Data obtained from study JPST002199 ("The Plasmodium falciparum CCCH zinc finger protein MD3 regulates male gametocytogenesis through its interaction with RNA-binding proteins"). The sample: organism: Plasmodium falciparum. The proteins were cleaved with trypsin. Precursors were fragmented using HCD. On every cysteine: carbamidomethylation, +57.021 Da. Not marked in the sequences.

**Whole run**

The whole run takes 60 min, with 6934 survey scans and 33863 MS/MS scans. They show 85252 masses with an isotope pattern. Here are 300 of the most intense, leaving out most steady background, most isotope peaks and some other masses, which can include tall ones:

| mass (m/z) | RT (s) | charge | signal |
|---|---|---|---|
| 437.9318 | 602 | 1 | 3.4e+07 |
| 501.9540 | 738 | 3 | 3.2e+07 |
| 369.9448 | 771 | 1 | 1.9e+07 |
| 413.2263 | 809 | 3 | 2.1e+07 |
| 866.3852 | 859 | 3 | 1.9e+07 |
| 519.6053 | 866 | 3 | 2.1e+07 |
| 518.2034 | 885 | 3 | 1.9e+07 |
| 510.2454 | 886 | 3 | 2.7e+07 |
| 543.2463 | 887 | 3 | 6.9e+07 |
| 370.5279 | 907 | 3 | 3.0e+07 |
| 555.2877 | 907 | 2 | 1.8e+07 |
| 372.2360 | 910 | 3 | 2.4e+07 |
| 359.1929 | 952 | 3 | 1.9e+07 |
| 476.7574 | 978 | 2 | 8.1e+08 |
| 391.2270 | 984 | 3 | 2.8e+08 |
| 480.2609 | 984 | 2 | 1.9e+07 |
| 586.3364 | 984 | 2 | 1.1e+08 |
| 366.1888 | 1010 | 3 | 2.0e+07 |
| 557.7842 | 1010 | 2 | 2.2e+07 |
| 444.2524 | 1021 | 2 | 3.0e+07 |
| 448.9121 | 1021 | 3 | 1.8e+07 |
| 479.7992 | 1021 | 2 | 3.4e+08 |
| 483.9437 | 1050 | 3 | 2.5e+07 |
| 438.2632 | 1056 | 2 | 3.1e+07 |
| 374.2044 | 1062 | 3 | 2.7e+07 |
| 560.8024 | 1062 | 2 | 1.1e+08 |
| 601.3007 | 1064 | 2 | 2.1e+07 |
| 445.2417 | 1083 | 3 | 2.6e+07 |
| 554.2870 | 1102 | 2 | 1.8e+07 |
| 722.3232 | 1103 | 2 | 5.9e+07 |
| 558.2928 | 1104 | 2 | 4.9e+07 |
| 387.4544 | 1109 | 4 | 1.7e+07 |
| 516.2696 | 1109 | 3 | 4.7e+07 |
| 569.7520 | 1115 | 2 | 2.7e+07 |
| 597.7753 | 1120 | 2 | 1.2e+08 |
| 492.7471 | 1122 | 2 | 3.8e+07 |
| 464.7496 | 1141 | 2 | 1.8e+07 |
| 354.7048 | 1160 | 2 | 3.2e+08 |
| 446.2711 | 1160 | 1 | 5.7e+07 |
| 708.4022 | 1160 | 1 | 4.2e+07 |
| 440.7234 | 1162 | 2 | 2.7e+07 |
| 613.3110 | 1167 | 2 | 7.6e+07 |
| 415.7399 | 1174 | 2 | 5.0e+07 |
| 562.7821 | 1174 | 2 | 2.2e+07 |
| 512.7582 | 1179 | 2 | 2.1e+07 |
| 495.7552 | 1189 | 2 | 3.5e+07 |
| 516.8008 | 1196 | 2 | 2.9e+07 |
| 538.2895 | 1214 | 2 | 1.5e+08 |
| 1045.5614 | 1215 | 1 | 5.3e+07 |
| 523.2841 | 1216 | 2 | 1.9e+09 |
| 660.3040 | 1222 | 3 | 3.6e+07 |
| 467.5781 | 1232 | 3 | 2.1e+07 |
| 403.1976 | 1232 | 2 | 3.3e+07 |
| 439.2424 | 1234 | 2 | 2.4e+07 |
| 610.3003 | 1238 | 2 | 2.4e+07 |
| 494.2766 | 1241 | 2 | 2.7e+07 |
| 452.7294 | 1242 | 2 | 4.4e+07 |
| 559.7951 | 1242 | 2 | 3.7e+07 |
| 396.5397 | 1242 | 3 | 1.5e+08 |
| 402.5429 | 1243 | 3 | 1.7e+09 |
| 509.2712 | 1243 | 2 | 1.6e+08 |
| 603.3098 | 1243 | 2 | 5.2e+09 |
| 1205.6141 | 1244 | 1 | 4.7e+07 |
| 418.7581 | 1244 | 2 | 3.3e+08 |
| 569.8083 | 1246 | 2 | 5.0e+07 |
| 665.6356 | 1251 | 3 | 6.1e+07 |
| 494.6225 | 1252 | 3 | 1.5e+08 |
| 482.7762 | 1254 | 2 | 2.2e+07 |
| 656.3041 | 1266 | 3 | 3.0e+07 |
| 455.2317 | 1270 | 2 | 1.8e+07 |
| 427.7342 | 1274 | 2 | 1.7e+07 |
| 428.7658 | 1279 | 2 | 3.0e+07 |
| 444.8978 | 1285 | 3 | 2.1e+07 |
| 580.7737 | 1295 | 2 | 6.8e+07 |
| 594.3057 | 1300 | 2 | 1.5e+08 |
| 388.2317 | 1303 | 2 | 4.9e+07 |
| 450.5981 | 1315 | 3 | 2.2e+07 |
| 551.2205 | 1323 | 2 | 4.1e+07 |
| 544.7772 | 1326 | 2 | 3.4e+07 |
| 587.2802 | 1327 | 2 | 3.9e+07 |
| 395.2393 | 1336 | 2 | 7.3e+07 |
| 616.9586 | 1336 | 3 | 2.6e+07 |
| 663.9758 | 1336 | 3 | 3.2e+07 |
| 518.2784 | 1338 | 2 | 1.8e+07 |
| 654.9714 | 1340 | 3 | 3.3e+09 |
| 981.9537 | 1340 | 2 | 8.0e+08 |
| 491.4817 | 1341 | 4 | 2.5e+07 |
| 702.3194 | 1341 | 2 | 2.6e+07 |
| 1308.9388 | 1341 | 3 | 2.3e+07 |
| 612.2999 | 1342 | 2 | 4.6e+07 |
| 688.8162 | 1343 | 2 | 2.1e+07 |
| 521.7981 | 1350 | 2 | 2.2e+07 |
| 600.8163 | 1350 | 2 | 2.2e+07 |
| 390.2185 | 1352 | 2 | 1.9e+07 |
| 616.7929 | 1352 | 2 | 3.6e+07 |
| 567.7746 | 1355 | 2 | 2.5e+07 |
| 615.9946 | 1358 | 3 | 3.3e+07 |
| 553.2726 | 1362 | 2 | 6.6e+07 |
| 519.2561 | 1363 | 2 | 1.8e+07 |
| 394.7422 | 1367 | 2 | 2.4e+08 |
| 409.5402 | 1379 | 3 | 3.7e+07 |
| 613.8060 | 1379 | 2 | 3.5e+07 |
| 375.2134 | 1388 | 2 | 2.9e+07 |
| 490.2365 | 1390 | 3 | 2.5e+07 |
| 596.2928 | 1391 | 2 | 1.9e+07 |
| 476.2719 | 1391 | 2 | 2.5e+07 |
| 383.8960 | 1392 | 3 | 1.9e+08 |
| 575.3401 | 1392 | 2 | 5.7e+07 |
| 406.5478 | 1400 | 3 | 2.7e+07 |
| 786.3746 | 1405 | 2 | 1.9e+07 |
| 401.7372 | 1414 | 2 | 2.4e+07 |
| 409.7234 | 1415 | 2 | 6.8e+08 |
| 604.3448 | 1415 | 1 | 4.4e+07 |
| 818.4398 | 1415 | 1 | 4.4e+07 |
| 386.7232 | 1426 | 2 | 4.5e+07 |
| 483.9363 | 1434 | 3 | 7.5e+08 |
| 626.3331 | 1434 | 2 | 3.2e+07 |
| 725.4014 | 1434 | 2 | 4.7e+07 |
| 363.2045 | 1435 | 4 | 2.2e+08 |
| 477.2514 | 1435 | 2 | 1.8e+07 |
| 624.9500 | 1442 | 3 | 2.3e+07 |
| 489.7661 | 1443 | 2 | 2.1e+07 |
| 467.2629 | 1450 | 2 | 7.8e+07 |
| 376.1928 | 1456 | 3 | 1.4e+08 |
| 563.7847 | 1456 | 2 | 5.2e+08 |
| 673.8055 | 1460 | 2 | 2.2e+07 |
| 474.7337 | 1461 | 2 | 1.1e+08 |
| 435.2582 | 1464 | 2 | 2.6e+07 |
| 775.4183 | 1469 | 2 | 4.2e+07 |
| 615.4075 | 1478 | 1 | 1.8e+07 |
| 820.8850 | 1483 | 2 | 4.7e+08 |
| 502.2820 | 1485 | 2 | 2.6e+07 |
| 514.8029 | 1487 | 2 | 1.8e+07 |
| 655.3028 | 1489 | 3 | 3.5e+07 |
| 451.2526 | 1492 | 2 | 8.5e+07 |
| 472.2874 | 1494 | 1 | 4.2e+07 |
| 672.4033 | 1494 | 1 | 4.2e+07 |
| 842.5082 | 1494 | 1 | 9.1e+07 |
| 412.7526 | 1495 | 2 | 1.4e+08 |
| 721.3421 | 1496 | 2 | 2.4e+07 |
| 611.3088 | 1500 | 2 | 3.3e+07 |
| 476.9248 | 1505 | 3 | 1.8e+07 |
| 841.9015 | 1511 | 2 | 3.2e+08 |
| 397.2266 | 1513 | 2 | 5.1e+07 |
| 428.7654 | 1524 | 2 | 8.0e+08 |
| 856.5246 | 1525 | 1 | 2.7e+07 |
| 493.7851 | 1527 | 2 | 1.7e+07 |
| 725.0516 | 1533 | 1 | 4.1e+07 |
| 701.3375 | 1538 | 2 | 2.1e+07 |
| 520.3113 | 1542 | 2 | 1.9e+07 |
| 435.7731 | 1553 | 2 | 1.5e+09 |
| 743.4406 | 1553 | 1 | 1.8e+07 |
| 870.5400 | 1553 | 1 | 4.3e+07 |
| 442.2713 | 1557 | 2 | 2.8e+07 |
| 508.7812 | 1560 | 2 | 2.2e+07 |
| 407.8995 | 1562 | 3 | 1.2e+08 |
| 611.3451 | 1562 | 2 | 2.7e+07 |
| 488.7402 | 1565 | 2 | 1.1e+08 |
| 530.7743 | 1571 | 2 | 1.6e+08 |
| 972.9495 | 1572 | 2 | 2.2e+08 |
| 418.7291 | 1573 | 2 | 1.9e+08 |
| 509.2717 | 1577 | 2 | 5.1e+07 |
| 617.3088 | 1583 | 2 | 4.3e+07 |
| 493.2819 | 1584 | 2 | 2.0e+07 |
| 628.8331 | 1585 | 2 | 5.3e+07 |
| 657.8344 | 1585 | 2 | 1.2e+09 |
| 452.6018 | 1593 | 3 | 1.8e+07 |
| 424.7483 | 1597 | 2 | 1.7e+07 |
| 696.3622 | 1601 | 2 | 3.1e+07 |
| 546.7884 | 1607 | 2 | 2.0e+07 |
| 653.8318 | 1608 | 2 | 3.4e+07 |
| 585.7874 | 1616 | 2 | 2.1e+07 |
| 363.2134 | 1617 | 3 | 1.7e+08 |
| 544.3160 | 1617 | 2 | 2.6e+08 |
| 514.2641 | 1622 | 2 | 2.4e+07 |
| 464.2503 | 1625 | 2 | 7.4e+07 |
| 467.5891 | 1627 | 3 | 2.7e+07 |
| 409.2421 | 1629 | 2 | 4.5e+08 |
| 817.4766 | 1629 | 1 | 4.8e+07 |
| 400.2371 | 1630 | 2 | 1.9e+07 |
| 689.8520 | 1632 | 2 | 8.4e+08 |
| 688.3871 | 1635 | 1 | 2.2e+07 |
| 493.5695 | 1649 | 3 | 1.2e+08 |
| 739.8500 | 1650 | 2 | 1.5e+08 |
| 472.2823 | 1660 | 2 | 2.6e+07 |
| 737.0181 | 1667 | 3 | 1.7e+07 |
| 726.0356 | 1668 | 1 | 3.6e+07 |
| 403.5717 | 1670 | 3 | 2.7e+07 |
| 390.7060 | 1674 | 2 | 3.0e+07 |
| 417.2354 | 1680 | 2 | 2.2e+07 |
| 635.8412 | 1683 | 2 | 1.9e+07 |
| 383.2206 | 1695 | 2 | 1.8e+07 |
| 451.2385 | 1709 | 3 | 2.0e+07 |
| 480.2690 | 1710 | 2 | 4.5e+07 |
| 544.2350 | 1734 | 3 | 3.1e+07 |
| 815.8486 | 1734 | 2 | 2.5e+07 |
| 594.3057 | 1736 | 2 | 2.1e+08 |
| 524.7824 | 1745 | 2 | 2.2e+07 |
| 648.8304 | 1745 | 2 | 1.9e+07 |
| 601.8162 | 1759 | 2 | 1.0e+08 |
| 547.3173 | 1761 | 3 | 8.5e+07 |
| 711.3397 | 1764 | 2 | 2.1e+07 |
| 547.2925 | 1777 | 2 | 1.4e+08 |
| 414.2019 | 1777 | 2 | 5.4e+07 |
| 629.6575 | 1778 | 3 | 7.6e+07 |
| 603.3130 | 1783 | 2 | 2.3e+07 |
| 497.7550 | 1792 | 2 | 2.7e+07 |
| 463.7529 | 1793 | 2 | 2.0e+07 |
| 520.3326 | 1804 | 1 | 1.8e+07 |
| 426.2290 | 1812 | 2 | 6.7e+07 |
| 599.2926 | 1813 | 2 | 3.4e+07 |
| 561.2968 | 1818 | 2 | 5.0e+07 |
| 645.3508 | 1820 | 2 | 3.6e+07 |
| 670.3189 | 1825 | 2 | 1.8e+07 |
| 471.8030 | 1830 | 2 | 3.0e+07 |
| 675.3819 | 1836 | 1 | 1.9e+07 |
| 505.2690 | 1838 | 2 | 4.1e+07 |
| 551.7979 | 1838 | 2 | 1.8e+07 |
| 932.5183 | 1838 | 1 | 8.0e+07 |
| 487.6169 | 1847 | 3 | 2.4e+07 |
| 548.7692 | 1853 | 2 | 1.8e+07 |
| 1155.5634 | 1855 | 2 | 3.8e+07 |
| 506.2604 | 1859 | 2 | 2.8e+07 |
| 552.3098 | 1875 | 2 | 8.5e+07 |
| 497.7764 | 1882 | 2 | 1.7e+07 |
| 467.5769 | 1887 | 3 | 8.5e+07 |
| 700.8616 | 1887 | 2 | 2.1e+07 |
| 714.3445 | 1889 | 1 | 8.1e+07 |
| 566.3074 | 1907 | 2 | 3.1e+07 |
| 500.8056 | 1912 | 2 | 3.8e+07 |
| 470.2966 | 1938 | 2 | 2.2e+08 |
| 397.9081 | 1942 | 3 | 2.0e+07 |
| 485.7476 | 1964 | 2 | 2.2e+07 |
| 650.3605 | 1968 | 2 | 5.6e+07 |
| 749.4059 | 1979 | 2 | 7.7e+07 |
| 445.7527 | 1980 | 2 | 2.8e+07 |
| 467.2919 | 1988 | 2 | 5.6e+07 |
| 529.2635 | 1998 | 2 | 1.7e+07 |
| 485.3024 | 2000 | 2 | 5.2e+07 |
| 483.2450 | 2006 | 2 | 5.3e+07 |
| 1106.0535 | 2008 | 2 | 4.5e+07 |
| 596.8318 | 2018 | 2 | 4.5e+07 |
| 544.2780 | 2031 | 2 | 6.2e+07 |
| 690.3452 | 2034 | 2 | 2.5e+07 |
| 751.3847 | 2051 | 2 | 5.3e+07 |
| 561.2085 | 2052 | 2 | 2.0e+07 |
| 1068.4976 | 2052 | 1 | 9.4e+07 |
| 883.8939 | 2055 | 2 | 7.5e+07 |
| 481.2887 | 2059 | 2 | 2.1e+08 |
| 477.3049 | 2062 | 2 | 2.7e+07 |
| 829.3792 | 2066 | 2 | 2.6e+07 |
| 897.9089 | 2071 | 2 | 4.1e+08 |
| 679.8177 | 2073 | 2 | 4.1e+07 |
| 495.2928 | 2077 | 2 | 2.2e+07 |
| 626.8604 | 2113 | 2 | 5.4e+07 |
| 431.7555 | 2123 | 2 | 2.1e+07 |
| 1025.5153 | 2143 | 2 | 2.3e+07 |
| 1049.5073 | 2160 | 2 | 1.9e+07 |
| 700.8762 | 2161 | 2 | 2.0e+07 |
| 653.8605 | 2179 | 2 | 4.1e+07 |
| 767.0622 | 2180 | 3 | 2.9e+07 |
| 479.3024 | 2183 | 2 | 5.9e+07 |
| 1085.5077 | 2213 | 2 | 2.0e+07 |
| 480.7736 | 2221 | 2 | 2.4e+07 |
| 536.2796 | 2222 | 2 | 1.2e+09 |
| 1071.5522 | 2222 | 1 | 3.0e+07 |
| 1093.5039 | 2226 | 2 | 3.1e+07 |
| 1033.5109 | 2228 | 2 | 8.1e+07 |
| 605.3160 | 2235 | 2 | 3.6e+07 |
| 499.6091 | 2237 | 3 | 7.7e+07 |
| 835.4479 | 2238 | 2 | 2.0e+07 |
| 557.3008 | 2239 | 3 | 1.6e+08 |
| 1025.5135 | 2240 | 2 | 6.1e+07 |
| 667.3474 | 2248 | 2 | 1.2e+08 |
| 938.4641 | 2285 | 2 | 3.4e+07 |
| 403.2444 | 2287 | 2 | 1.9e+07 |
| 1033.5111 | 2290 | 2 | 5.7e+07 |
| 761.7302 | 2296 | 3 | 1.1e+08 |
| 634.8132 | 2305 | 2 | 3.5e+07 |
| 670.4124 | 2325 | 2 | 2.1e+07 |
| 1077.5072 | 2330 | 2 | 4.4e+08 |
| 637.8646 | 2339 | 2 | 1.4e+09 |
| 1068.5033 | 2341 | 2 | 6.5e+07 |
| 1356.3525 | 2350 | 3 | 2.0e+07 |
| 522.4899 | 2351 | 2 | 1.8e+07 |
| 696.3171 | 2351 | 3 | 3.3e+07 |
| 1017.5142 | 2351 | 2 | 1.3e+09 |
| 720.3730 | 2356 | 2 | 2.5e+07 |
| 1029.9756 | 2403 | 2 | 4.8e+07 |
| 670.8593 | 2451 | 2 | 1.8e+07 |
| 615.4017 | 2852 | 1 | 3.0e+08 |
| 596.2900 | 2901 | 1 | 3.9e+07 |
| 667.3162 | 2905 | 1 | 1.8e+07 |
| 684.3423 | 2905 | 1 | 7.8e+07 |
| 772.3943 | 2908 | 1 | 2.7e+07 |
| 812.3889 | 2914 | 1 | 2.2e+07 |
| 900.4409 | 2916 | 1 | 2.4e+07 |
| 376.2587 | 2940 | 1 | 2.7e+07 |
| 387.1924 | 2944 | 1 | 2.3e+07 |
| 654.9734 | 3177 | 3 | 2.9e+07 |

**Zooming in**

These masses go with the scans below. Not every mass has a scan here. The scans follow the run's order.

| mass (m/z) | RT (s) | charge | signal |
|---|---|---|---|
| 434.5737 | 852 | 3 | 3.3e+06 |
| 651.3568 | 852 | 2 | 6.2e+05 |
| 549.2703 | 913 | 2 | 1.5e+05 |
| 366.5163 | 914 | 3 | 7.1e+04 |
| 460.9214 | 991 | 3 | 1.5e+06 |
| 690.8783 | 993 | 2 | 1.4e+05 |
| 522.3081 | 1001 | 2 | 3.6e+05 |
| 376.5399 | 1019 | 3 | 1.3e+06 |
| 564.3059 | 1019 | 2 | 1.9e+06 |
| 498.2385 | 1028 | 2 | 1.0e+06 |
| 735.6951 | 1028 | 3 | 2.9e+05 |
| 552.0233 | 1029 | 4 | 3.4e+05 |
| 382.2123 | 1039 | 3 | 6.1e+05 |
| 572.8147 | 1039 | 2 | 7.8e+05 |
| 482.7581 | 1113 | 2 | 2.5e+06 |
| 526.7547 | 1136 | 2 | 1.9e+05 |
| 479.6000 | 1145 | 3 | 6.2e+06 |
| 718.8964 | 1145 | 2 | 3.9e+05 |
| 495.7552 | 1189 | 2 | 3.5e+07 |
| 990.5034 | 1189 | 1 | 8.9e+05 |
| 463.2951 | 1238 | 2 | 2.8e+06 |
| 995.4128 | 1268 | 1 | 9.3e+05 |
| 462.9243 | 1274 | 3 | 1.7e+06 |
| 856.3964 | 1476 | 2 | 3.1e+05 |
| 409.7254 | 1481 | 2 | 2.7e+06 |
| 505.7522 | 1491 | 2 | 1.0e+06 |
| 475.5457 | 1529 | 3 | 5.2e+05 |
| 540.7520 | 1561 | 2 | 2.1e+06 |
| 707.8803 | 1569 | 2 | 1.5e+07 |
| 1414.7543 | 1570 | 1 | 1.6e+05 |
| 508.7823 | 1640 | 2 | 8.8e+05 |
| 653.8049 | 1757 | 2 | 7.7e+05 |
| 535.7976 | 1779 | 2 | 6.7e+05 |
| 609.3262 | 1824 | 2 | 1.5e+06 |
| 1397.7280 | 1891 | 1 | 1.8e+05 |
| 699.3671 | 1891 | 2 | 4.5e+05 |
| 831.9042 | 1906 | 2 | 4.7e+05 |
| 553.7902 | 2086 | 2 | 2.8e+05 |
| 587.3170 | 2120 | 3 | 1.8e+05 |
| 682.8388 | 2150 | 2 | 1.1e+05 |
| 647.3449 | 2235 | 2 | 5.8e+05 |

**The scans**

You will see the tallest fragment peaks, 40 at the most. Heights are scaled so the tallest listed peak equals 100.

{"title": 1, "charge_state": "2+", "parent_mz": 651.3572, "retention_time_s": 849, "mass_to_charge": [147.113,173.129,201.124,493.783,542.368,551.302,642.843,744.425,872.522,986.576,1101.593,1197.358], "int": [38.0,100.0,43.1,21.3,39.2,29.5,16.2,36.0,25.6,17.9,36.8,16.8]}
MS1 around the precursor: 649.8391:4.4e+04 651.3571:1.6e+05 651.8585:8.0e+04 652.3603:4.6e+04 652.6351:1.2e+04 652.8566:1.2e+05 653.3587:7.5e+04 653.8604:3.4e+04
Peak labels: y1 +K = 147.113; y5 = 542.368; y7 +SD = 744.425; y8 +K = 872.522; y9 +N = 986.576; y9++ = 493.783; y10 +D = 1101.593; y10++ = 551.302; b2 +SL = 201.124; a2 = 173.129; prec-NH3++ = 642.843
Sequence: SLDNKSDGPLKK
Confidence in the match: very high, 99%

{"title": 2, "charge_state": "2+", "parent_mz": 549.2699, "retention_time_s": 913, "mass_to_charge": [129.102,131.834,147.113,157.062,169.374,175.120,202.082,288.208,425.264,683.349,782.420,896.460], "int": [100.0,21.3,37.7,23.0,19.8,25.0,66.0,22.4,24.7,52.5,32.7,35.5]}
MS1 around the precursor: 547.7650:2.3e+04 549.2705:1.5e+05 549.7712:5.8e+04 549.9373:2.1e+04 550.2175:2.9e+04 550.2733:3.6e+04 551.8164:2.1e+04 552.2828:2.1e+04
Peak labels: y1 +R = 175.120; y2 +L = 288.208; y3 +H = 425.264; y5 +EE = 683.349; y6 +V = 782.420; y7 +N = 896.460; b2 +NS = 202.082
Sequence: NSNVEEHLR
Confidence in the match: very high, 99%

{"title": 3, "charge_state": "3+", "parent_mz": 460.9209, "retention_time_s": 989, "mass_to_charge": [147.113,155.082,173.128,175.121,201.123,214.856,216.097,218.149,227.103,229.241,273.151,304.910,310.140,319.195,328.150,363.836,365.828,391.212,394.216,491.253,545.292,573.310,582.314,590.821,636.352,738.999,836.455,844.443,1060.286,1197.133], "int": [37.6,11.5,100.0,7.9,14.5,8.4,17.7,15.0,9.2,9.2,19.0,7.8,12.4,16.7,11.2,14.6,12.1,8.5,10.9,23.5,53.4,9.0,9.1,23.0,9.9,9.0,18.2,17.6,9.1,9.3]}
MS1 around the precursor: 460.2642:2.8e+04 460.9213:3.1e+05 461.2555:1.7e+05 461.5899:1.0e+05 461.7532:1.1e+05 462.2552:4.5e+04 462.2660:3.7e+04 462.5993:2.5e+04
Peak labels: y1 +K = 147.113; y2 +A = 218.149; y3 +T = 319.195; y5 +PE = 545.292; y5++ = 273.151; y7++ +EL = 394.216; y8 +G = 844.443; y9++ +H = 491.253; y11++ +KA = 590.821; b2 +SL = 201.123; b8 = 836.455; b11++ +PET = 582.314; b11-H2O++ = 573.310; a2 = 173.128; internal PE = 227.103; internal PET-H2O = 310.140; internal PET = 328.150
Sequence: SLKAHGELPETAK
Confidence in the match: very high, 99%

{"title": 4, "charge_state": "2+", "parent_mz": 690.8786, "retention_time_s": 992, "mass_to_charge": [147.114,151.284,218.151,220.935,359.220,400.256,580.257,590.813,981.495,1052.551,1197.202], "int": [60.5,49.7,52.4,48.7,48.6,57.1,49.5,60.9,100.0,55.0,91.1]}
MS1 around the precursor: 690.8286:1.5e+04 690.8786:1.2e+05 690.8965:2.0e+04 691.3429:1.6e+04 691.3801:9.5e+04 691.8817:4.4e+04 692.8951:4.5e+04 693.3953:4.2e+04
Same neutral mass as scan 3, at another charge and at about the same time. The peaks in common include scan 3's y1, y2 and y11++.
Peak labels: y1 +K = 147.114; y2 +A = 218.151; y9 = 981.495; y10 +A = 1052.551; y11++ +K = 590.813; b4 = 400.256
Sequence: SLKAHGELPETAK
Confidence in the match: high, 90%

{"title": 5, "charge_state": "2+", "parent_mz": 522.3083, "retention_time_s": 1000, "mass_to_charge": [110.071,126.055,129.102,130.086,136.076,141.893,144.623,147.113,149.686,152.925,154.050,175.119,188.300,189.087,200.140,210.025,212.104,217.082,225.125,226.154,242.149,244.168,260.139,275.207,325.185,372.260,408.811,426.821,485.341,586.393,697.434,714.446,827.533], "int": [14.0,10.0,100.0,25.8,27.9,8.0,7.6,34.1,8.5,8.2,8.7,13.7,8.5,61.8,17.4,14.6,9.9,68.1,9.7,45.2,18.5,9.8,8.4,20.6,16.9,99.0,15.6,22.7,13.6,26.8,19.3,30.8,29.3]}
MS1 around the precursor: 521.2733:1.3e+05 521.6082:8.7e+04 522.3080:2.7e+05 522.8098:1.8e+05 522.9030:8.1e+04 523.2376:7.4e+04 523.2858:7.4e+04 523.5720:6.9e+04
Peak labels: y1 +K = 147.113; y2 +K = 275.207; y3 +P = 372.260; y4 +I = 485.341; y5 +T = 586.393; y6 +Q = 714.446; y7 +I = 827.533; b2 +SE = 217.082; y1-H2O = 129.102; y1-NH3 = 130.086; a2 = 189.087; internal PK = 226.154; internal IQ = 242.149
Sequence: SEIQTIPKK
Confidence in the match: very high, 99%

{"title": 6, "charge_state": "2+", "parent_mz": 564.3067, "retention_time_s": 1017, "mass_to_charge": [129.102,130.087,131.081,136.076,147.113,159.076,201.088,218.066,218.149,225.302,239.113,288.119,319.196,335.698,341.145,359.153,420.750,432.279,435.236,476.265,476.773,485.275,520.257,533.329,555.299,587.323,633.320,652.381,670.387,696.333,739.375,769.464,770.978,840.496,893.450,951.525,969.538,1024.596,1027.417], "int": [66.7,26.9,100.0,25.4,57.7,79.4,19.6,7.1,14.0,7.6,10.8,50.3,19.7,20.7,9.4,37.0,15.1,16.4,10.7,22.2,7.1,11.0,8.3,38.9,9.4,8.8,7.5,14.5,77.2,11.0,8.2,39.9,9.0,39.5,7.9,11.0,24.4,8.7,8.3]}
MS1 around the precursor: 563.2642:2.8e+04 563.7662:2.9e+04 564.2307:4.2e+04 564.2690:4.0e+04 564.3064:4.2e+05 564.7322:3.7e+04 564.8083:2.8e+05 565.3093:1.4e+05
Peak labels: y1 +K = 147.113; y2 +A = 218.149; y3 +T = 319.196; y4 +L = 432.279; y5 +T = 533.329; y6 +H = 670.387; y6++ = 335.698; y7 +V = 769.464; y8 +A = 840.496; y8++ = 420.750; y9 +E = 969.538; y9++ = 485.275; b2 +SA = 159.076; b3 +E = 288.119; b4 +A = 359.153; b7 +VHT = 696.333; y1-H2O = 129.102; y1-NH3 = 130.087; y6-H2O = 652.381; y9-H2O = 951.525; y9-H2O++ = 476.265; b4-H2O = 341.145; a2 = 131.081; prec-H2O++ = 555.299; internal AE = 201.088; internal HT = 239.113
Sequence: SAEAVHTLTAK
Confidence in the match: very high, 99%

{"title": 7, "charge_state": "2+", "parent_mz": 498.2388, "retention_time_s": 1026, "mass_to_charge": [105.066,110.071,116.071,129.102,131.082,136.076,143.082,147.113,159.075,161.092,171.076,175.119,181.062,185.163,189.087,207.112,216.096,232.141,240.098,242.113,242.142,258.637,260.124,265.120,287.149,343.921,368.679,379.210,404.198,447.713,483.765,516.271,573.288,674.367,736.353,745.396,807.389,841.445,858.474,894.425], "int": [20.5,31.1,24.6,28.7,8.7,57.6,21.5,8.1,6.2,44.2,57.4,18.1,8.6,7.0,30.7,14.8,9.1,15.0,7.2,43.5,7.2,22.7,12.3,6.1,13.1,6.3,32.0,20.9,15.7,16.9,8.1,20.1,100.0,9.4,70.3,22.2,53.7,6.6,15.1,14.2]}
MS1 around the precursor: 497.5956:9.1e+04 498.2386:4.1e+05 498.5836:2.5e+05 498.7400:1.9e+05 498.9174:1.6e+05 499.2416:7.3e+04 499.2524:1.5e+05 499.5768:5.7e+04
Peak labels: y1 +R = 175.119; y2 +G = 232.141; y3 +F = 379.210; y4 +H = 516.271; y4++ = 258.637; y5 +G = 573.288; y5++ = 287.149; y6 +Y = 736.353; y6++ = 368.679; y7 +A = 807.389; y7++ = 404.198; y8 +S = 894.425; y8++ = 447.713; b2 +TS = 189.087; b3 +A = 260.124; b2-H2O = 171.076; b3-H2O = 242.113; a2 = 161.092; internal SA-CO = 131.082; internal SA = 159.075; immonium H = 110.071; immonium Y = 136.076
Sequence: TSAYGHFGR
Confidence in the match: very high, 99%

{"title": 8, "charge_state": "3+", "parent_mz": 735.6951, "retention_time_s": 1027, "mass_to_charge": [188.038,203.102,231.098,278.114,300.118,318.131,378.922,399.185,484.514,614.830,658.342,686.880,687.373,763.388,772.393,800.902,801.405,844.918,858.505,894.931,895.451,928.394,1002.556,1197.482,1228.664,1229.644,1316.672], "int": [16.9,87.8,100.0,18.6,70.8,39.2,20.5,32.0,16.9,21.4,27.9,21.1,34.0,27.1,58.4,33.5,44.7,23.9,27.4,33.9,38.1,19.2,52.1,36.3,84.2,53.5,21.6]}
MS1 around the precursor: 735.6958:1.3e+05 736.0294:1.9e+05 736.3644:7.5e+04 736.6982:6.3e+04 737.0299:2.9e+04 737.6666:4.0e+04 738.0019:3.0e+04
Peak labels: y8 = 858.505; y10 +GS = 1002.556; y12 +PE = 1228.664; y12++ = 614.830; y13++ +S = 658.342; y15++ +PM = 772.393; y16++ +G = 800.902; y18++ +TS = 894.931; b2 +TE = 231.098; b3 +S = 318.131; y15-H2O++ = 763.388; b3-H2O = 300.118; b4-H2O = 399.185; a2 = 203.102; y16++ iso1 = 801.405
Sequence: TESVTSGPMSPEGSPSKSPSKK
Confidence in the match: high, 90%

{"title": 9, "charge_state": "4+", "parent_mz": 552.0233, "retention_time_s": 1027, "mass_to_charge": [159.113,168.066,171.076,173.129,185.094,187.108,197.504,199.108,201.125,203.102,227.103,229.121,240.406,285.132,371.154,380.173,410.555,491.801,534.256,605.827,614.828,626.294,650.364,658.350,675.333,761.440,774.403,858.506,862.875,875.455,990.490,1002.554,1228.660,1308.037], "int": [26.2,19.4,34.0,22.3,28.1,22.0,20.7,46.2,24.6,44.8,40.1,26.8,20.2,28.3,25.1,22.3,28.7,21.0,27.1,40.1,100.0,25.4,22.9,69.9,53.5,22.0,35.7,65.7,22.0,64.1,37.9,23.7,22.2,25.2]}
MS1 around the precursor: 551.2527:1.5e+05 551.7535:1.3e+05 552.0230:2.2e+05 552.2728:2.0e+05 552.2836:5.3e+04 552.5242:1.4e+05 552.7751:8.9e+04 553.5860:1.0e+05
Same neutral mass as scan 8, in a different charge state and at about the same time. The peaks in common include scan 8's y8, y10, y12, y12++ and y13++.
Peak labels: y7 = 761.440; y8 +P = 858.506; y10 +GS = 1002.554; y12 +PE = 1228.660; y12++ = 614.828; y13++ +S = 658.350; y12-H2O++ = 605.827; a2 = 203.102; internal SPEG = 371.154
Sequence: TESVTSGPMSPEGSPSKSPSKK
Confidence in the match: low, 60%
Competing matches: anything else - low, 40%

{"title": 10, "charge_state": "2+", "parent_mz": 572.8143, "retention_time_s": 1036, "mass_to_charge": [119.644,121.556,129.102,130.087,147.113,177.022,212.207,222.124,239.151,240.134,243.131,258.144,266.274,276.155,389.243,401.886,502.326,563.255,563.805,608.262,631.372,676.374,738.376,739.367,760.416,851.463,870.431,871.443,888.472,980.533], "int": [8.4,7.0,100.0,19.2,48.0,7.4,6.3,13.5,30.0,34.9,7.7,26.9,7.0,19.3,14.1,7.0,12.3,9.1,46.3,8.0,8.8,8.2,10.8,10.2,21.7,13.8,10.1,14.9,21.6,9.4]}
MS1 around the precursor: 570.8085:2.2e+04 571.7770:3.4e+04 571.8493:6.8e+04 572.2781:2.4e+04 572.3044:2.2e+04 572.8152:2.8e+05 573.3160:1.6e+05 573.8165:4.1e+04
Peak labels: y1 +K = 147.113; y2 +E = 276.155; y3 +L = 389.243; y4 +L = 502.326; y5 +E = 631.372; y6 +E = 760.416; y7 +Q = 888.472; y1-H2O = 129.102; y1-NH3 = 130.087; y2-H2O = 258.144; y7-NH3 = 871.443; b2-H2O = 239.151; b2-NH3 = 240.134; b6-H2O = 738.376; b6-NH3 = 739.367; b7-H2O = 851.463; prec-H2O++ = 563.805
Sequence: QKQEELLEK
Confidence in the match: very high, 99%

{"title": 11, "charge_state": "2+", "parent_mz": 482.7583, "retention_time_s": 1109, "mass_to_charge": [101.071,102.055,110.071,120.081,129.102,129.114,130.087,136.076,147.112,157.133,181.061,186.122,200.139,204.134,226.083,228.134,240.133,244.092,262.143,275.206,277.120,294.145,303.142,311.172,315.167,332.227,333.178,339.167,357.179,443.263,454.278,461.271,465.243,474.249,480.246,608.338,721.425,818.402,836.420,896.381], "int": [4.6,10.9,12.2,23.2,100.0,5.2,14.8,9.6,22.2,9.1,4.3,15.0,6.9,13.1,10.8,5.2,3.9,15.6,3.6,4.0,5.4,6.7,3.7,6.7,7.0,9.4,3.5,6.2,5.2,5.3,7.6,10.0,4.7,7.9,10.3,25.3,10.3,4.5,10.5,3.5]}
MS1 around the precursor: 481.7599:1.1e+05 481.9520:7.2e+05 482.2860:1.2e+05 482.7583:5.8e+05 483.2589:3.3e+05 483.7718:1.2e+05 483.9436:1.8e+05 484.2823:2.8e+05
Peak labels: -
Sequence: unidentified

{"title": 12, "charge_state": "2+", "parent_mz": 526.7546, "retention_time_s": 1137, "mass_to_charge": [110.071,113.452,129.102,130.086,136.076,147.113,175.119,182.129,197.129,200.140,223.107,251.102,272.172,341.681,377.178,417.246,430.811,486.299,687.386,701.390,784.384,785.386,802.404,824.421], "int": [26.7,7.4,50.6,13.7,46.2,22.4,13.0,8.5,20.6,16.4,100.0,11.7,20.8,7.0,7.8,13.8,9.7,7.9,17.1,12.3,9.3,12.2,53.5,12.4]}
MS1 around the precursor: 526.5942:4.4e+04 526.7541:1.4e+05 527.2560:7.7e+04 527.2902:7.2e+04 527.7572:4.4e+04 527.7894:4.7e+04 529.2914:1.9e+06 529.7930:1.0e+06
Peak labels: y1 +R = 175.119; y2 +P = 272.172; y4 +TI = 486.299; y6 +NS = 687.386; y7 +D = 802.404; b2 +SY = 251.102; y7-NH3 = 785.386; a2 = 223.107; immonium Y = 136.076
Sequence: SYDNSTIPR
Confidence in the match: very high, 99%

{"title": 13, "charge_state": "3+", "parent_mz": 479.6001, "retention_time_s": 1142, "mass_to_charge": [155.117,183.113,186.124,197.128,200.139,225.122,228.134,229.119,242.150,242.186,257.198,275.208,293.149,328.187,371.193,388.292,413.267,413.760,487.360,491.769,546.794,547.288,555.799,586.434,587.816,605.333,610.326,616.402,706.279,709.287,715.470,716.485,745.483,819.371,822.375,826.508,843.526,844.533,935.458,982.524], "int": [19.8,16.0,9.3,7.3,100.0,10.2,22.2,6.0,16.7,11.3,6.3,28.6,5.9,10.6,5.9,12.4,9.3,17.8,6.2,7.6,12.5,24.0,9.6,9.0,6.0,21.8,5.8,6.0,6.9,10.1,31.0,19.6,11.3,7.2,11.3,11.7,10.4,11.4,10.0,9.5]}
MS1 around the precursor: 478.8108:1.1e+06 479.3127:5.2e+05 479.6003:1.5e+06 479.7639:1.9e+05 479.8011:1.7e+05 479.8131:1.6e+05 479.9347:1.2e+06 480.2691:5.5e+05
Peak labels: y2 +KK = 275.208; y3 +I = 388.292; y5 +DI = 616.402; y8 +DNH = 982.524; y8++ = 491.769; y9++ +Q = 555.799; y10++ +V = 605.333; b2 +NI = 228.134; y2-H2O = 257.198; y9-H2O++ = 546.794; y9-NH3++ = 547.288; a2 = 200.139; internal DI = 229.119; internal IK = 242.186
Sequence: NIVQDNHDIIKK
Confidence in the match: very high, 99%
Probable co-eluting peptide: IQEVVIKK/2 at m/z 478.81, with b2 = 242.150; b3 = 371.193; y4 = 487.360; y6 = 715.470; y7 = 843.526

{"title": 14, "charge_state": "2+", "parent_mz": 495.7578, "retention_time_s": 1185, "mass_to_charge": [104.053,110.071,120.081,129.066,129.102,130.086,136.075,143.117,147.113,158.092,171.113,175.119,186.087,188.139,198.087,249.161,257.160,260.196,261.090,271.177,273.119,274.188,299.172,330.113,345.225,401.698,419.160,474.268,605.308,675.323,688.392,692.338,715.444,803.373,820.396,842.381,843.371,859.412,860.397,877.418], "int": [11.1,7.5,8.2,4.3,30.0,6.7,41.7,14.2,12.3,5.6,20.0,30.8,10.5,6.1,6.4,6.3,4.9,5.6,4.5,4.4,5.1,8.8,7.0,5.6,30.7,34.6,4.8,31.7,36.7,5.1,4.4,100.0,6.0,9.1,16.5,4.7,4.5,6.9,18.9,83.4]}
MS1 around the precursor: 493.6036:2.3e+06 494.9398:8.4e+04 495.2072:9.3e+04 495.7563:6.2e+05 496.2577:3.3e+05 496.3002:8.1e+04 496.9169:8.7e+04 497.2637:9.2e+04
Peak labels: y1 +R = 175.119; y2 +V = 274.188; y3 +A = 345.225; y4 +E = 474.268; y5 +M = 605.308; y6 +S = 692.338; y7 +Q = 820.396; y8 +G = 877.418; b2 +LG = 171.113; b3 +Q = 299.172; y1-NH3 = 158.092; y2-NH3 = 257.160; y7-NH3 = 803.373; y7-H2O++ = 401.698; y8-H2O = 859.412; y8-NH3 = 860.397; a2 = 143.117; a3 = 271.177; internal GQ = 186.087; internal ME = 261.090; internal GQS = 273.119; internal SMEA = 419.160; immonium M = 104.053
Sequence: LGQSMEAVR
Confidence in the match: very high, 99%

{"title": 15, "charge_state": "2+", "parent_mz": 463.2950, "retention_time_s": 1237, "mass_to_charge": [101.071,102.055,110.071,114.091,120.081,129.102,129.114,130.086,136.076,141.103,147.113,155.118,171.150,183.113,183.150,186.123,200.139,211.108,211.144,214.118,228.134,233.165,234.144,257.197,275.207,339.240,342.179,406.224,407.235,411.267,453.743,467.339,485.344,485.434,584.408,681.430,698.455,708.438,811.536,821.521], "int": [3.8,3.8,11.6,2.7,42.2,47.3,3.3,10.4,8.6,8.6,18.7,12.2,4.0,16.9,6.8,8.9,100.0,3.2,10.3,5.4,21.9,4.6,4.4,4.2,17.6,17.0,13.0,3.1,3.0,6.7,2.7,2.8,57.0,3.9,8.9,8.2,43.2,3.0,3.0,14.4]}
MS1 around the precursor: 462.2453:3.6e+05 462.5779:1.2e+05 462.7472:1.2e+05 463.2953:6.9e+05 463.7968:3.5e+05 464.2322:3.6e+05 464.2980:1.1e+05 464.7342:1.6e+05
Peak labels: y1 +K = 147.113; y2 +K = 275.207; y4 +PI = 485.344; y5 +V = 584.408; y6 +N = 698.455; y7 +I = 811.536; b2 +NI = 228.134; b3 +N = 342.179; y1-H2O = 129.102; y1-NH3 = 130.086; y2-H2O = 257.197; y6-NH3 = 681.430; b2-NH3 = 211.108; a2 = 200.139; internal PI-CO = 183.150; internal NV-CO = 186.123; internal PI = 211.144; internal NV = 214.118; internal PIK = 339.240
Sequence: NINVPIKK
Confidence in the match: very high, 99%

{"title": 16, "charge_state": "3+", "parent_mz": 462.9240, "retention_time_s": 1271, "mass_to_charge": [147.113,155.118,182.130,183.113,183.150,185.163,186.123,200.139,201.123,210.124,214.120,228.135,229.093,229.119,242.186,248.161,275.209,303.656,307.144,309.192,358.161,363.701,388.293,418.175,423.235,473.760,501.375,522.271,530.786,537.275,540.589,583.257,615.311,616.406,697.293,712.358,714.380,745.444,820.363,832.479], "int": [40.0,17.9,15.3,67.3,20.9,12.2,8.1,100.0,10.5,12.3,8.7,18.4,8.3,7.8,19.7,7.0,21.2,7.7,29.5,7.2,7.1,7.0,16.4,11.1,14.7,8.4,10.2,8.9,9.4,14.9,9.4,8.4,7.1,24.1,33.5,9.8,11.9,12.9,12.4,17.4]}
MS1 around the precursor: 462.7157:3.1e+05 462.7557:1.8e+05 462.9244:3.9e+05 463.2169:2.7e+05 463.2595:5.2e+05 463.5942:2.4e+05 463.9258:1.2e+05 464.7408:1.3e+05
Peak labels: y1 +K = 147.113; y2 +K = 275.209; y3 +L = 388.293; y4 +I = 501.375; y5 +D = 616.406; y6 +E = 745.444; y7 +S = 832.479; y8++ +N = 473.760; y9++ +N = 530.786; b2 +QV = 228.135; y9-NH3++ = 522.271; b2-H2O = 210.124; b3-H2O = 309.192; b4-H2O = 423.235; b5-H2O = 537.275; a2 = 200.139; internal VN-CO = 186.123; internal DI-CO = 201.123; internal VN = 214.120; internal NN = 229.093; internal DI = 229.119; internal LK = 242.186; internal EDI = 358.161
Sequence: QVVNNSEDILKK
Confidence in the match: very high, 99%

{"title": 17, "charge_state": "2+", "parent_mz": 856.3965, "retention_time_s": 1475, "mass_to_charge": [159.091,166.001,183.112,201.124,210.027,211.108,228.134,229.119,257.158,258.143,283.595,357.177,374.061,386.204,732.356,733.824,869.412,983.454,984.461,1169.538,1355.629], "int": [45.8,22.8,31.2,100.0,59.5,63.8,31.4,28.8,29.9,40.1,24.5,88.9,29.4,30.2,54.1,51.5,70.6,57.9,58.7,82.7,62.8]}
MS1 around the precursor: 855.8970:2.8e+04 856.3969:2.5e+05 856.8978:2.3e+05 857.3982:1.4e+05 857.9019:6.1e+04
Peak labels: y6 = 732.356; y7 +H = 869.412; y8 +N = 983.454; y9 +W = 1169.538; y10 +W = 1355.629; b2 +EV = 229.119; b3 +Q = 357.177; y2-NH3 = 258.143; y3-H2O = 386.204; y11-NH3++ = 733.824; b2-H2O = 211.108; a2 = 201.124; internal VQ = 228.134; immonium W = 159.091; y8 iso1 = 984.461
Sequence: EVQWWNHAQEEQK
Confidence in the match: very high, 99%

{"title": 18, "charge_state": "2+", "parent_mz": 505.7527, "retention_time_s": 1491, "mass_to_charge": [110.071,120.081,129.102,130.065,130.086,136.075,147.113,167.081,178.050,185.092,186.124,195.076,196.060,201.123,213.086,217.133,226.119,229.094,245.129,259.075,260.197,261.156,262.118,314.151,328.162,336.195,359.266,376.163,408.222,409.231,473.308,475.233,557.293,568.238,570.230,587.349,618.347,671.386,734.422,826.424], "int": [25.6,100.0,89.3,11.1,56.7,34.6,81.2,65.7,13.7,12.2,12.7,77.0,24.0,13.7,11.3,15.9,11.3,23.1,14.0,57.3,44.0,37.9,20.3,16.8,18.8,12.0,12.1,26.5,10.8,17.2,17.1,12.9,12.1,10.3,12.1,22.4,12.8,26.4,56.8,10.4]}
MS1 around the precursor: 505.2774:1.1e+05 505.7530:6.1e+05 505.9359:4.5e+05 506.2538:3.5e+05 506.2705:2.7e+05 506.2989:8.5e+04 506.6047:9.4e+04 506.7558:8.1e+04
Peak labels: y1 +K = 147.113; y2 +L = 260.197; y3 +V = 359.266; y4 +N = 473.308; y5 +N = 587.349; y6 +F = 734.422; y1-H2O = 129.102; y1-NH3 = 130.086; b2-CH4SO = 213.086; b2-H2O = 259.075; internal NNV = 328.162; internal FNN = 376.163; internal FNNV = 475.233; immonium F = 120.081
Sequence: EM[+15.9949]FNNVLK
Confidence in the match: very high, 99%

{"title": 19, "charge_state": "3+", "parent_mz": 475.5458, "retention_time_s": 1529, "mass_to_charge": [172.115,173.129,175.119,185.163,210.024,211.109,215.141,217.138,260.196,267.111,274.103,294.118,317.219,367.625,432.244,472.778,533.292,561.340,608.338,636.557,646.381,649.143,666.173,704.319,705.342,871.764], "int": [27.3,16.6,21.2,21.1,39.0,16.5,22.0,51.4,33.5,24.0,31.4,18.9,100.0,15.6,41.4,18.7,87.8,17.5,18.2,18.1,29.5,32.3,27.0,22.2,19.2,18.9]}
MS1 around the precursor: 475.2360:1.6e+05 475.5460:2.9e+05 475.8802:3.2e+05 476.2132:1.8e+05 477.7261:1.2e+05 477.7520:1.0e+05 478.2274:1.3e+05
Peak labels: -
Sequence: no confident match

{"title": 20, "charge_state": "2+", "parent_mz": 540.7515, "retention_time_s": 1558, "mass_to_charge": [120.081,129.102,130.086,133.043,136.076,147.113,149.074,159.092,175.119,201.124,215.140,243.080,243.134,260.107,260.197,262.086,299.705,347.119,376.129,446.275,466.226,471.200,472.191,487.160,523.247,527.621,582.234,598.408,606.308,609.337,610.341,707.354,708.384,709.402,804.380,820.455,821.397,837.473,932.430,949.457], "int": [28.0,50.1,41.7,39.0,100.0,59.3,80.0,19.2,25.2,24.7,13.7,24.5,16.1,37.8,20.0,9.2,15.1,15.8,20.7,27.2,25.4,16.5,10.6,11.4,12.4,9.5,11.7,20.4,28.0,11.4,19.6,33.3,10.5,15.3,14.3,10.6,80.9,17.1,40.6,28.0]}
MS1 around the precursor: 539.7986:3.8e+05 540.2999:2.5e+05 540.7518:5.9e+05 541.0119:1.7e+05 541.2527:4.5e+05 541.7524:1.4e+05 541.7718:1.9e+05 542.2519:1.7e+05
Peak labels: y1 +K = 147.113; y2 +L = 260.197; y3 +W = 446.275; y4 +C = 606.308; y5 +T = 707.354; y6 +N = 821.397; y7 +Q = 949.457; b2 +MQ = 260.107; y1-H2O = 129.102; y1-NH3 = 130.086; y7-NH3 = 932.430; y7-H2O++ = 466.226; b2-NH3 = 243.080; internal TC = 262.086; internal CW = 347.119; internal NTC = 376.129; immonium C(cam) = 133.043; immonium W = 159.092
Sequence: MQNTCWLK
Confidence in the match: very high, 99%

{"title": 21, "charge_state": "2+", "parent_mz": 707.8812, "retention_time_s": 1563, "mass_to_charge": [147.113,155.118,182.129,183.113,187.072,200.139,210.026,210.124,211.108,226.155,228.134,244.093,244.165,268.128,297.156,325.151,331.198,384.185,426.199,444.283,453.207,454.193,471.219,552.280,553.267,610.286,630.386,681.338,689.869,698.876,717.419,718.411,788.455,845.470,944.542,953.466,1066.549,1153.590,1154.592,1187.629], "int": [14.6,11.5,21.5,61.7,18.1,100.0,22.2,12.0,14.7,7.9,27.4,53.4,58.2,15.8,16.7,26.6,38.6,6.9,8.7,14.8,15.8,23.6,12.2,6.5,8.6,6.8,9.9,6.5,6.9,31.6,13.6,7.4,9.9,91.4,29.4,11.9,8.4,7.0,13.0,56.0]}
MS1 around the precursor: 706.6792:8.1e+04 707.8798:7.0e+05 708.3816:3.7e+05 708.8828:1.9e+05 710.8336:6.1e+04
Peak labels: y1 +K = 147.113; y2 +P = 244.165; y3 +S = 331.198; y4 +L = 444.283; y6 +SV = 630.386; y7 +S = 717.419; y8 +A = 788.455; y9 +G = 845.470; y10 +V = 944.542; y13 +GGE = 1187.629; b2 +QV = 228.134; b5 +GGE = 471.219; y2-H2O = 226.155; b2-H2O = 210.124; b2-NH3 = 211.108; b3-NH3 = 268.128; b4-NH3 = 325.151; b5-H2O = 453.207; b5-NH3 = 454.193; b6-H2O = 552.280; b6-NH3 = 553.267; b7-NH3 = 610.286; b11-H2O = 953.466; b12-H2O = 1066.549; b13-H2O = 1153.590; a2 = 200.139; prec-H2O++ = 698.876; internal GE = 187.072; internal GGE = 244.093
Sequence: QVGGEVGASSVLSPK
Confidence in the match: very high, 99%

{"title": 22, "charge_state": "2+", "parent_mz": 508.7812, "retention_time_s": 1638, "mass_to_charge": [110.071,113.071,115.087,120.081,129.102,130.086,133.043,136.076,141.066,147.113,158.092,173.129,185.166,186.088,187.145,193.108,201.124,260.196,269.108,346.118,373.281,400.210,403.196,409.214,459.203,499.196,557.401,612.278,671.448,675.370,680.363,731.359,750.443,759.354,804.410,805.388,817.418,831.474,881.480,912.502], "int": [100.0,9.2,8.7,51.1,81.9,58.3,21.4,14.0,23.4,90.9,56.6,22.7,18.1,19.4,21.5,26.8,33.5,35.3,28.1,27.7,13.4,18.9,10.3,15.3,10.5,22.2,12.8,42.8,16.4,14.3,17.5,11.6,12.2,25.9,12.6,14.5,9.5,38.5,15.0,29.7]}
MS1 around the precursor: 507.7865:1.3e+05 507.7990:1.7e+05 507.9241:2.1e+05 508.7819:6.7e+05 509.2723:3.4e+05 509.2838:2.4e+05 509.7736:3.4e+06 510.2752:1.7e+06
Peak labels: y1 +K = 147.113; y2 +L = 260.196; y3 +L = 373.281; y5 +AL = 557.401; y6 +N = 671.448; y7 +C = 831.474; b2 +NA = 186.088; b3 +C = 346.118; y1-H2O = 129.102; y1-NH3 = 130.086; a2 = 158.092; internal CNAL = 459.203; immonium C(cam) = 133.043
Sequence: NACNALLLK
Confidence in the match: very high, 99%
Probable co-eluting peptide: HMTEIFIK/2 at m/z 509.77, with b2 = 269.108; b4 = 499.196; b5 = 612.278; y6 = 750.443; b6 = 759.354; y7 = 881.480

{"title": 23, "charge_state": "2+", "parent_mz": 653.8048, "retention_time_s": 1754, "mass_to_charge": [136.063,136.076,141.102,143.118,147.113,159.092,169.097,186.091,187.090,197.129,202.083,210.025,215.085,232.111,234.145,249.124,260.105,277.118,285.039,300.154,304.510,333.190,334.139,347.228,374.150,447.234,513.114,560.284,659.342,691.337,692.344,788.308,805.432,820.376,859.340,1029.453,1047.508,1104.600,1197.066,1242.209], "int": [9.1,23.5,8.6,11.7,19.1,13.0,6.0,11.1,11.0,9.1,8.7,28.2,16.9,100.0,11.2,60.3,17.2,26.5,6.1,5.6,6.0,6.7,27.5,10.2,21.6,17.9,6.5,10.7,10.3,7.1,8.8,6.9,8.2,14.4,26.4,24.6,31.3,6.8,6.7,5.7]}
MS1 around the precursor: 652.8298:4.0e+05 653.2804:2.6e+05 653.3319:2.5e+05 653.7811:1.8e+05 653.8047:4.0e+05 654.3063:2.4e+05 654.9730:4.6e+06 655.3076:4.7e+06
Peak labels: y1 +K = 147.113; y2 +W = 333.190; y3 +N = 447.234; y6 +CNV = 820.376; y8 +NL = 1047.508; b2 +CV = 260.105; b3 +N = 374.150; a2 = 232.111; immonium W = 159.092
Sequence: CVNLCNVNWK
Confidence in the match: very high, 99%

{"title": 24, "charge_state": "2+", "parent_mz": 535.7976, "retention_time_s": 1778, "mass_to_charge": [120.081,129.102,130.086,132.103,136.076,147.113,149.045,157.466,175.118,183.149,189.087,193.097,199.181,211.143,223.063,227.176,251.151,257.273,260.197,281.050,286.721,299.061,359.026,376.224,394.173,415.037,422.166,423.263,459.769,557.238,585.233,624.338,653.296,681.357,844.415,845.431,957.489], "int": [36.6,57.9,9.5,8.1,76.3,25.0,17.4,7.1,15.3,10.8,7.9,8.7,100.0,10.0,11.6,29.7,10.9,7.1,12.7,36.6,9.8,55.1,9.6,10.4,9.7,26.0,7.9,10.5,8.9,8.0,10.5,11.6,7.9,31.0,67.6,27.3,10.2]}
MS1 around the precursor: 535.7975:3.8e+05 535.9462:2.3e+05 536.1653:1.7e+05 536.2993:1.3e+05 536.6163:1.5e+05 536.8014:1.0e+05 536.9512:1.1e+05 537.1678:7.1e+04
Peak labels: y1 +K = 147.113; y2 +L = 260.197; y3 +Y = 423.263; y5 +SN = 624.338; y6 +G = 681.357; y7 +Y = 844.415; y8 +L = 957.489; b2 +LL = 227.176; y1-H2O = 129.102; y1-NH3 = 130.086; a2 = 199.181; internal YGSN = 422.166; immonium Y = 136.076
Sequence: LLYGSNYLK
Confidence in the match: very high, 99%

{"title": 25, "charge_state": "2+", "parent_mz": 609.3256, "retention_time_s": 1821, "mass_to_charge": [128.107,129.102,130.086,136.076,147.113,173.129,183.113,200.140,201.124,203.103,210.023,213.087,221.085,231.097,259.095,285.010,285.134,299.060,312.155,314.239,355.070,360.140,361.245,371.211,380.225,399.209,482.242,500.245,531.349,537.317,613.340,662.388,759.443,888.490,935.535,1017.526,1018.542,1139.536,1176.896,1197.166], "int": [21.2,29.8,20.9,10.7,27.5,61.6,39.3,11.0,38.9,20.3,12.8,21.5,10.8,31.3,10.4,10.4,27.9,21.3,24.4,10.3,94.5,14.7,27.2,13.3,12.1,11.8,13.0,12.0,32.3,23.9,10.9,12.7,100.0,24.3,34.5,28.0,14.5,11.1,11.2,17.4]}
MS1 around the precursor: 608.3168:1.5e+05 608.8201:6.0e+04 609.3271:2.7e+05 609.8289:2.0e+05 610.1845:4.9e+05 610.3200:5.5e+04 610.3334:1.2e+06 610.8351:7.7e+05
Peak labels: y1 +K = 147.113; y3 +TL = 361.245; y5 +GI = 531.349; y6 +M = 662.388; y7 +P = 759.443; y7++ = 380.225; y8 +E = 888.490; y9 +E = 1017.526; b2 +VT = 201.124; y1-H2O = 129.102; y1-NH3 = 130.086; b2-H2O = 183.113; b3-H2O = 312.155; a2 = 173.129; internal TE-CO = 203.103; internal TE-H2O = 213.087; internal TE = 231.097; internal EE = 259.095; internal TEE = 360.140; internal PMGITL = 613.340
Sequence: VTEEPMGITLK
Confidence in the match: very high, 99%

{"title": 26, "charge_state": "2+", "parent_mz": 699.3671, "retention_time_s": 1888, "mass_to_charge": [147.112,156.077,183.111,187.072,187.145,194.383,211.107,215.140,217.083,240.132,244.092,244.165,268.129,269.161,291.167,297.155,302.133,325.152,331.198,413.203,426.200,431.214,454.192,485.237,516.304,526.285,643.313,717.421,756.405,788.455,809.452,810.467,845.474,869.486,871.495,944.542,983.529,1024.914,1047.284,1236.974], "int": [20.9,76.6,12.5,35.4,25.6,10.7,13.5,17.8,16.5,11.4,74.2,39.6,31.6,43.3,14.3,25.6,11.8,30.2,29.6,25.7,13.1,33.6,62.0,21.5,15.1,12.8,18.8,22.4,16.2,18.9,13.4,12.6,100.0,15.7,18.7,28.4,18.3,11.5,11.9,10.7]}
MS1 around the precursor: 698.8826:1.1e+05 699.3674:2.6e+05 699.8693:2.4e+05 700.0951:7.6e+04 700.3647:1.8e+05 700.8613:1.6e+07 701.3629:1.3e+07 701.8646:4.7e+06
Relative to scan 21, this peptide measures about 17.03 Da lighter. Recurring here: that scan's y1, y2, y3, y7, y8, y9 and y10. Moved by the same mass: that scan's b2 to 211.107, b5 to 454.192.
Peak labels: y1 +K = 147.112; y2 +P = 244.165; y3 +S = 331.198; y7 = 717.421; y8 +A = 788.455; y9 +G = 845.474; y10 +V = 944.542; b2 +[-17.0265]-QV = 211.107; b3 +G = 268.129; b4 +G = 325.152; b5 +E = 454.192; a2 = 183.111; a3 = 240.132; a4 = 297.155; a5 = 426.200; internal GE = 187.072; internal GGE = 244.092
Sequence: [-17.0265]-QVGGEVGASSVLSPK
Confidence in the match: very high, 99%

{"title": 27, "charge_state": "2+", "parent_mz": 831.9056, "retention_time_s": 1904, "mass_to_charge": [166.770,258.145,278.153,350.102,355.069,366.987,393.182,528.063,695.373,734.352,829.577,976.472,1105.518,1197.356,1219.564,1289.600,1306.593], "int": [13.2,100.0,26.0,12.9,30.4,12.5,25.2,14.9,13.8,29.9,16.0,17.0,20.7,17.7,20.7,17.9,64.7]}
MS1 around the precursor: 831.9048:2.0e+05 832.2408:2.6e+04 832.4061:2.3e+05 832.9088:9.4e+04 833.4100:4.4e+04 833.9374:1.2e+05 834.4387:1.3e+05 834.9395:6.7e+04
Peak labels: y2 +MK = 278.153; y3 +D = 393.182; y6 +NNL = 734.352; y8 +EL = 976.472; y9 +E = 1105.518; y10 +N = 1219.564; y11 +S = 1306.593; b3 +SGL = 258.145
Sequence: SGLVSNEELNNLDMK
Confidence in the match: very high, 99%

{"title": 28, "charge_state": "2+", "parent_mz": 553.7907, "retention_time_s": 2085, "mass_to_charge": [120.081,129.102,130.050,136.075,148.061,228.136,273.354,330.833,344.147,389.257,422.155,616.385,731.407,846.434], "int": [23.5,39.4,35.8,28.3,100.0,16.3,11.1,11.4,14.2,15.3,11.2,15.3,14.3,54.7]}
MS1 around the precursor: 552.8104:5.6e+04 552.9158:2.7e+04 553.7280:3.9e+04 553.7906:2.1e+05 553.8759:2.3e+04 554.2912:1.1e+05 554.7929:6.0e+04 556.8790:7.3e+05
Peak labels: y1 +E = 148.061; b3 +KFL = 389.257; b5 +NI = 616.385; b6 +D = 731.407; b7 +D = 846.434; y1-H2O = 130.050; internal LN = 228.136; internal IDD = 344.147; immonium F = 120.081
Sequence: KFLNIDDIE
Confidence in the match: very high, 99%

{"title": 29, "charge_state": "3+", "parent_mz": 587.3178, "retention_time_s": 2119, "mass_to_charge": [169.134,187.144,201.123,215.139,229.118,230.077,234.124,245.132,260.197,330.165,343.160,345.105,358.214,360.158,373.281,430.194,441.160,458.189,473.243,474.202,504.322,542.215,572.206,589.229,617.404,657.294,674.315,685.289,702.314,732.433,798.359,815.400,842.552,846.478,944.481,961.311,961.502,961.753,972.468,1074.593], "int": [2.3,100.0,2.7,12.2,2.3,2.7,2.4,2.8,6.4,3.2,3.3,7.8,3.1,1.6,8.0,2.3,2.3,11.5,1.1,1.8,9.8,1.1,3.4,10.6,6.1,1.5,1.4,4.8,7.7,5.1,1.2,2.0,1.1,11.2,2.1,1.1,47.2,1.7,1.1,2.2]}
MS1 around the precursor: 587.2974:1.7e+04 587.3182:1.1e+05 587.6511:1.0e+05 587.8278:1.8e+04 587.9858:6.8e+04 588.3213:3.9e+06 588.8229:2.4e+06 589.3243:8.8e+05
Peak labels: y2 +LK = 260.197; y3 +I = 373.281; y3++ = 187.144; b2 +DN = 230.077; b3 +L = 343.160; b4 +D = 458.189; b4-NH3 = 441.160; a4 = 430.194; internal IS = 201.123; internal LD = 229.118; internal SEI = 330.165
Sequence: DNLDAKISSLNSEILK
Confidence in the match: low, 45%
Competing matches: anything else - low, 55%

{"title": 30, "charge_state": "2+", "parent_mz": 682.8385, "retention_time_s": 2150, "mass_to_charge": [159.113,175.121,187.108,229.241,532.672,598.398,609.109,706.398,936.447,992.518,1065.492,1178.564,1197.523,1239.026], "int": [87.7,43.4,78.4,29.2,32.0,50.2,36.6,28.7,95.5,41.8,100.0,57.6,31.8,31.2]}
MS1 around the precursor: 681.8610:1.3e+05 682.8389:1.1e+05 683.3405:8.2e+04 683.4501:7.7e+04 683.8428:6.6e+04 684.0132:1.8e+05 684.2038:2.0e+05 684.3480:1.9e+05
Peak labels: y1 +R = 175.121; y5 = 706.398; y7 +DD = 936.447; y8 +E = 1065.492; y9 +I = 1178.564; b2 +SV = 187.108; a2 = 159.113
Sequence: SVIEDDW[+31.9898]SLIR
Confidence in the match: high, 85%
Competing matches: anything else - very low, 15%

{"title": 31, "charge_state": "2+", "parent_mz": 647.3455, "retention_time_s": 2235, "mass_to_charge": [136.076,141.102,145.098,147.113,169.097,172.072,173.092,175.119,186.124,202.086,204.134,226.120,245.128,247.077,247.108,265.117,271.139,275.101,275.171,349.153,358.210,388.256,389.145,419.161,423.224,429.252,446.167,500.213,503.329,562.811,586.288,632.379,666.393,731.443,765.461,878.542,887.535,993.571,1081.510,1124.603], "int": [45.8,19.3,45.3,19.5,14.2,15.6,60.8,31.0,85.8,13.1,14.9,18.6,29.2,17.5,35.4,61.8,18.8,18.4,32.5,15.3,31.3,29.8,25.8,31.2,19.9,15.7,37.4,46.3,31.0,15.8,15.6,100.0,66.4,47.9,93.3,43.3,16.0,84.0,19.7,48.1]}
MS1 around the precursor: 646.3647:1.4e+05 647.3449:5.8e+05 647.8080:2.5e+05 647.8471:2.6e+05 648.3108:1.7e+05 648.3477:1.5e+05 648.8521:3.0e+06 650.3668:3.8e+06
Peak labels: y1 +K = 147.113; y2 +G = 204.134; y3 +A = 275.171; y4 +L = 388.256; y6 +PF = 632.379; y7 +V = 731.443; y9 +GV = 887.535; y2-H2O = 186.124; b2-H2O = 275.101; b3-H2O = 389.145; b4-H2O = 446.167; a2 = 265.117; internal NGV = 271.139; internal PFL = 358.210; internal PFLA = 429.252; immonium Y = 136.076
Sequence: EYNGVVPFLAGK
Confidence in the match: very high, 99%

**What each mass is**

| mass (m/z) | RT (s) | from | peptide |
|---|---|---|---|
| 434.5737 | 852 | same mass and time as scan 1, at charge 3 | SLDNKSDGPLKK |
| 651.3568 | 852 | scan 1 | SLDNKSDGPLKK |
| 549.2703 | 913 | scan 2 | NSNVEEHLR |
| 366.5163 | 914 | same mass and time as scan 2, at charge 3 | NSNVEEHLR |
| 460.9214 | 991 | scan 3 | SLKAHGELPETAK |
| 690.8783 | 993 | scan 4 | SLKAHGELPETAK |
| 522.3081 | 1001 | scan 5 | SEIQTIPKK |
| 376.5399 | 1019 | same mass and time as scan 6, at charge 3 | SAEAVHTLTAK |
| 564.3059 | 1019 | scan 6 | SAEAVHTLTAK |
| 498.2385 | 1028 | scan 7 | TSAYGHFGR |
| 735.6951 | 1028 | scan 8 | TESVTSGPMSPEGSPSKSPSKK |
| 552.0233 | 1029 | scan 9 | TESVTSGPMSPEGSPSKSPSKK (uncertain) |
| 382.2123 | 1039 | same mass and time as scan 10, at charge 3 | QKQEELLEK |
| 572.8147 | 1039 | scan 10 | QKQEELLEK |
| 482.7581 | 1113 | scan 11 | unassigned |
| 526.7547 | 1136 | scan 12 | SYDNSTIPR |
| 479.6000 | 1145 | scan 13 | NIVQDNHDIIKK |
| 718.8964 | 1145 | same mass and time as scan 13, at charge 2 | NIVQDNHDIIKK |
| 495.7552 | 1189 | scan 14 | LGQSMEAVR |
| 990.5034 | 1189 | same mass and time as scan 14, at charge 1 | LGQSMEAVR |
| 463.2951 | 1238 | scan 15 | NINVPIKK |
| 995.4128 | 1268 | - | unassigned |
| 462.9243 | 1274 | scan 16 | QVVNNSEDILKK |
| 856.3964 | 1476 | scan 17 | EVQWWNHAQEEQK |
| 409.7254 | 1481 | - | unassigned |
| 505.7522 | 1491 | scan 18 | EM[+15.9949]FNNVLK |
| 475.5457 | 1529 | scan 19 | unassigned |
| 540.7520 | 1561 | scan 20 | MQNTCWLK |
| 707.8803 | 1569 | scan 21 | QVGGEVGASSVLSPK |
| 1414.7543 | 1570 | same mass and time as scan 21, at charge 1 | QVGGEVGASSVLSPK |
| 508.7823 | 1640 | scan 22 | NACNALLLK |
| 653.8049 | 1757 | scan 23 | CVNLCNVNWK |
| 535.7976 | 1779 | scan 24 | LLYGSNYLK |
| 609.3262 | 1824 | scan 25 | VTEEPMGITLK |
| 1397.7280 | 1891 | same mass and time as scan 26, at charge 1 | [-17.0265]-QVGGEVGASSVLSPK |
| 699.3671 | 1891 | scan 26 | [-17.0265]-QVGGEVGASSVLSPK |
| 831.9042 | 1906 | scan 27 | SGLVSNEELNNLDMK |
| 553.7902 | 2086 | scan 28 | KFLNIDDIE |
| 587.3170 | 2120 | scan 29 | DNLDAKISSLNSEILK (only a guess) |
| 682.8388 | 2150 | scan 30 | SVIEDDW[+31.9898]SLIR |
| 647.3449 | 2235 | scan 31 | EYNGVVPFLAGK |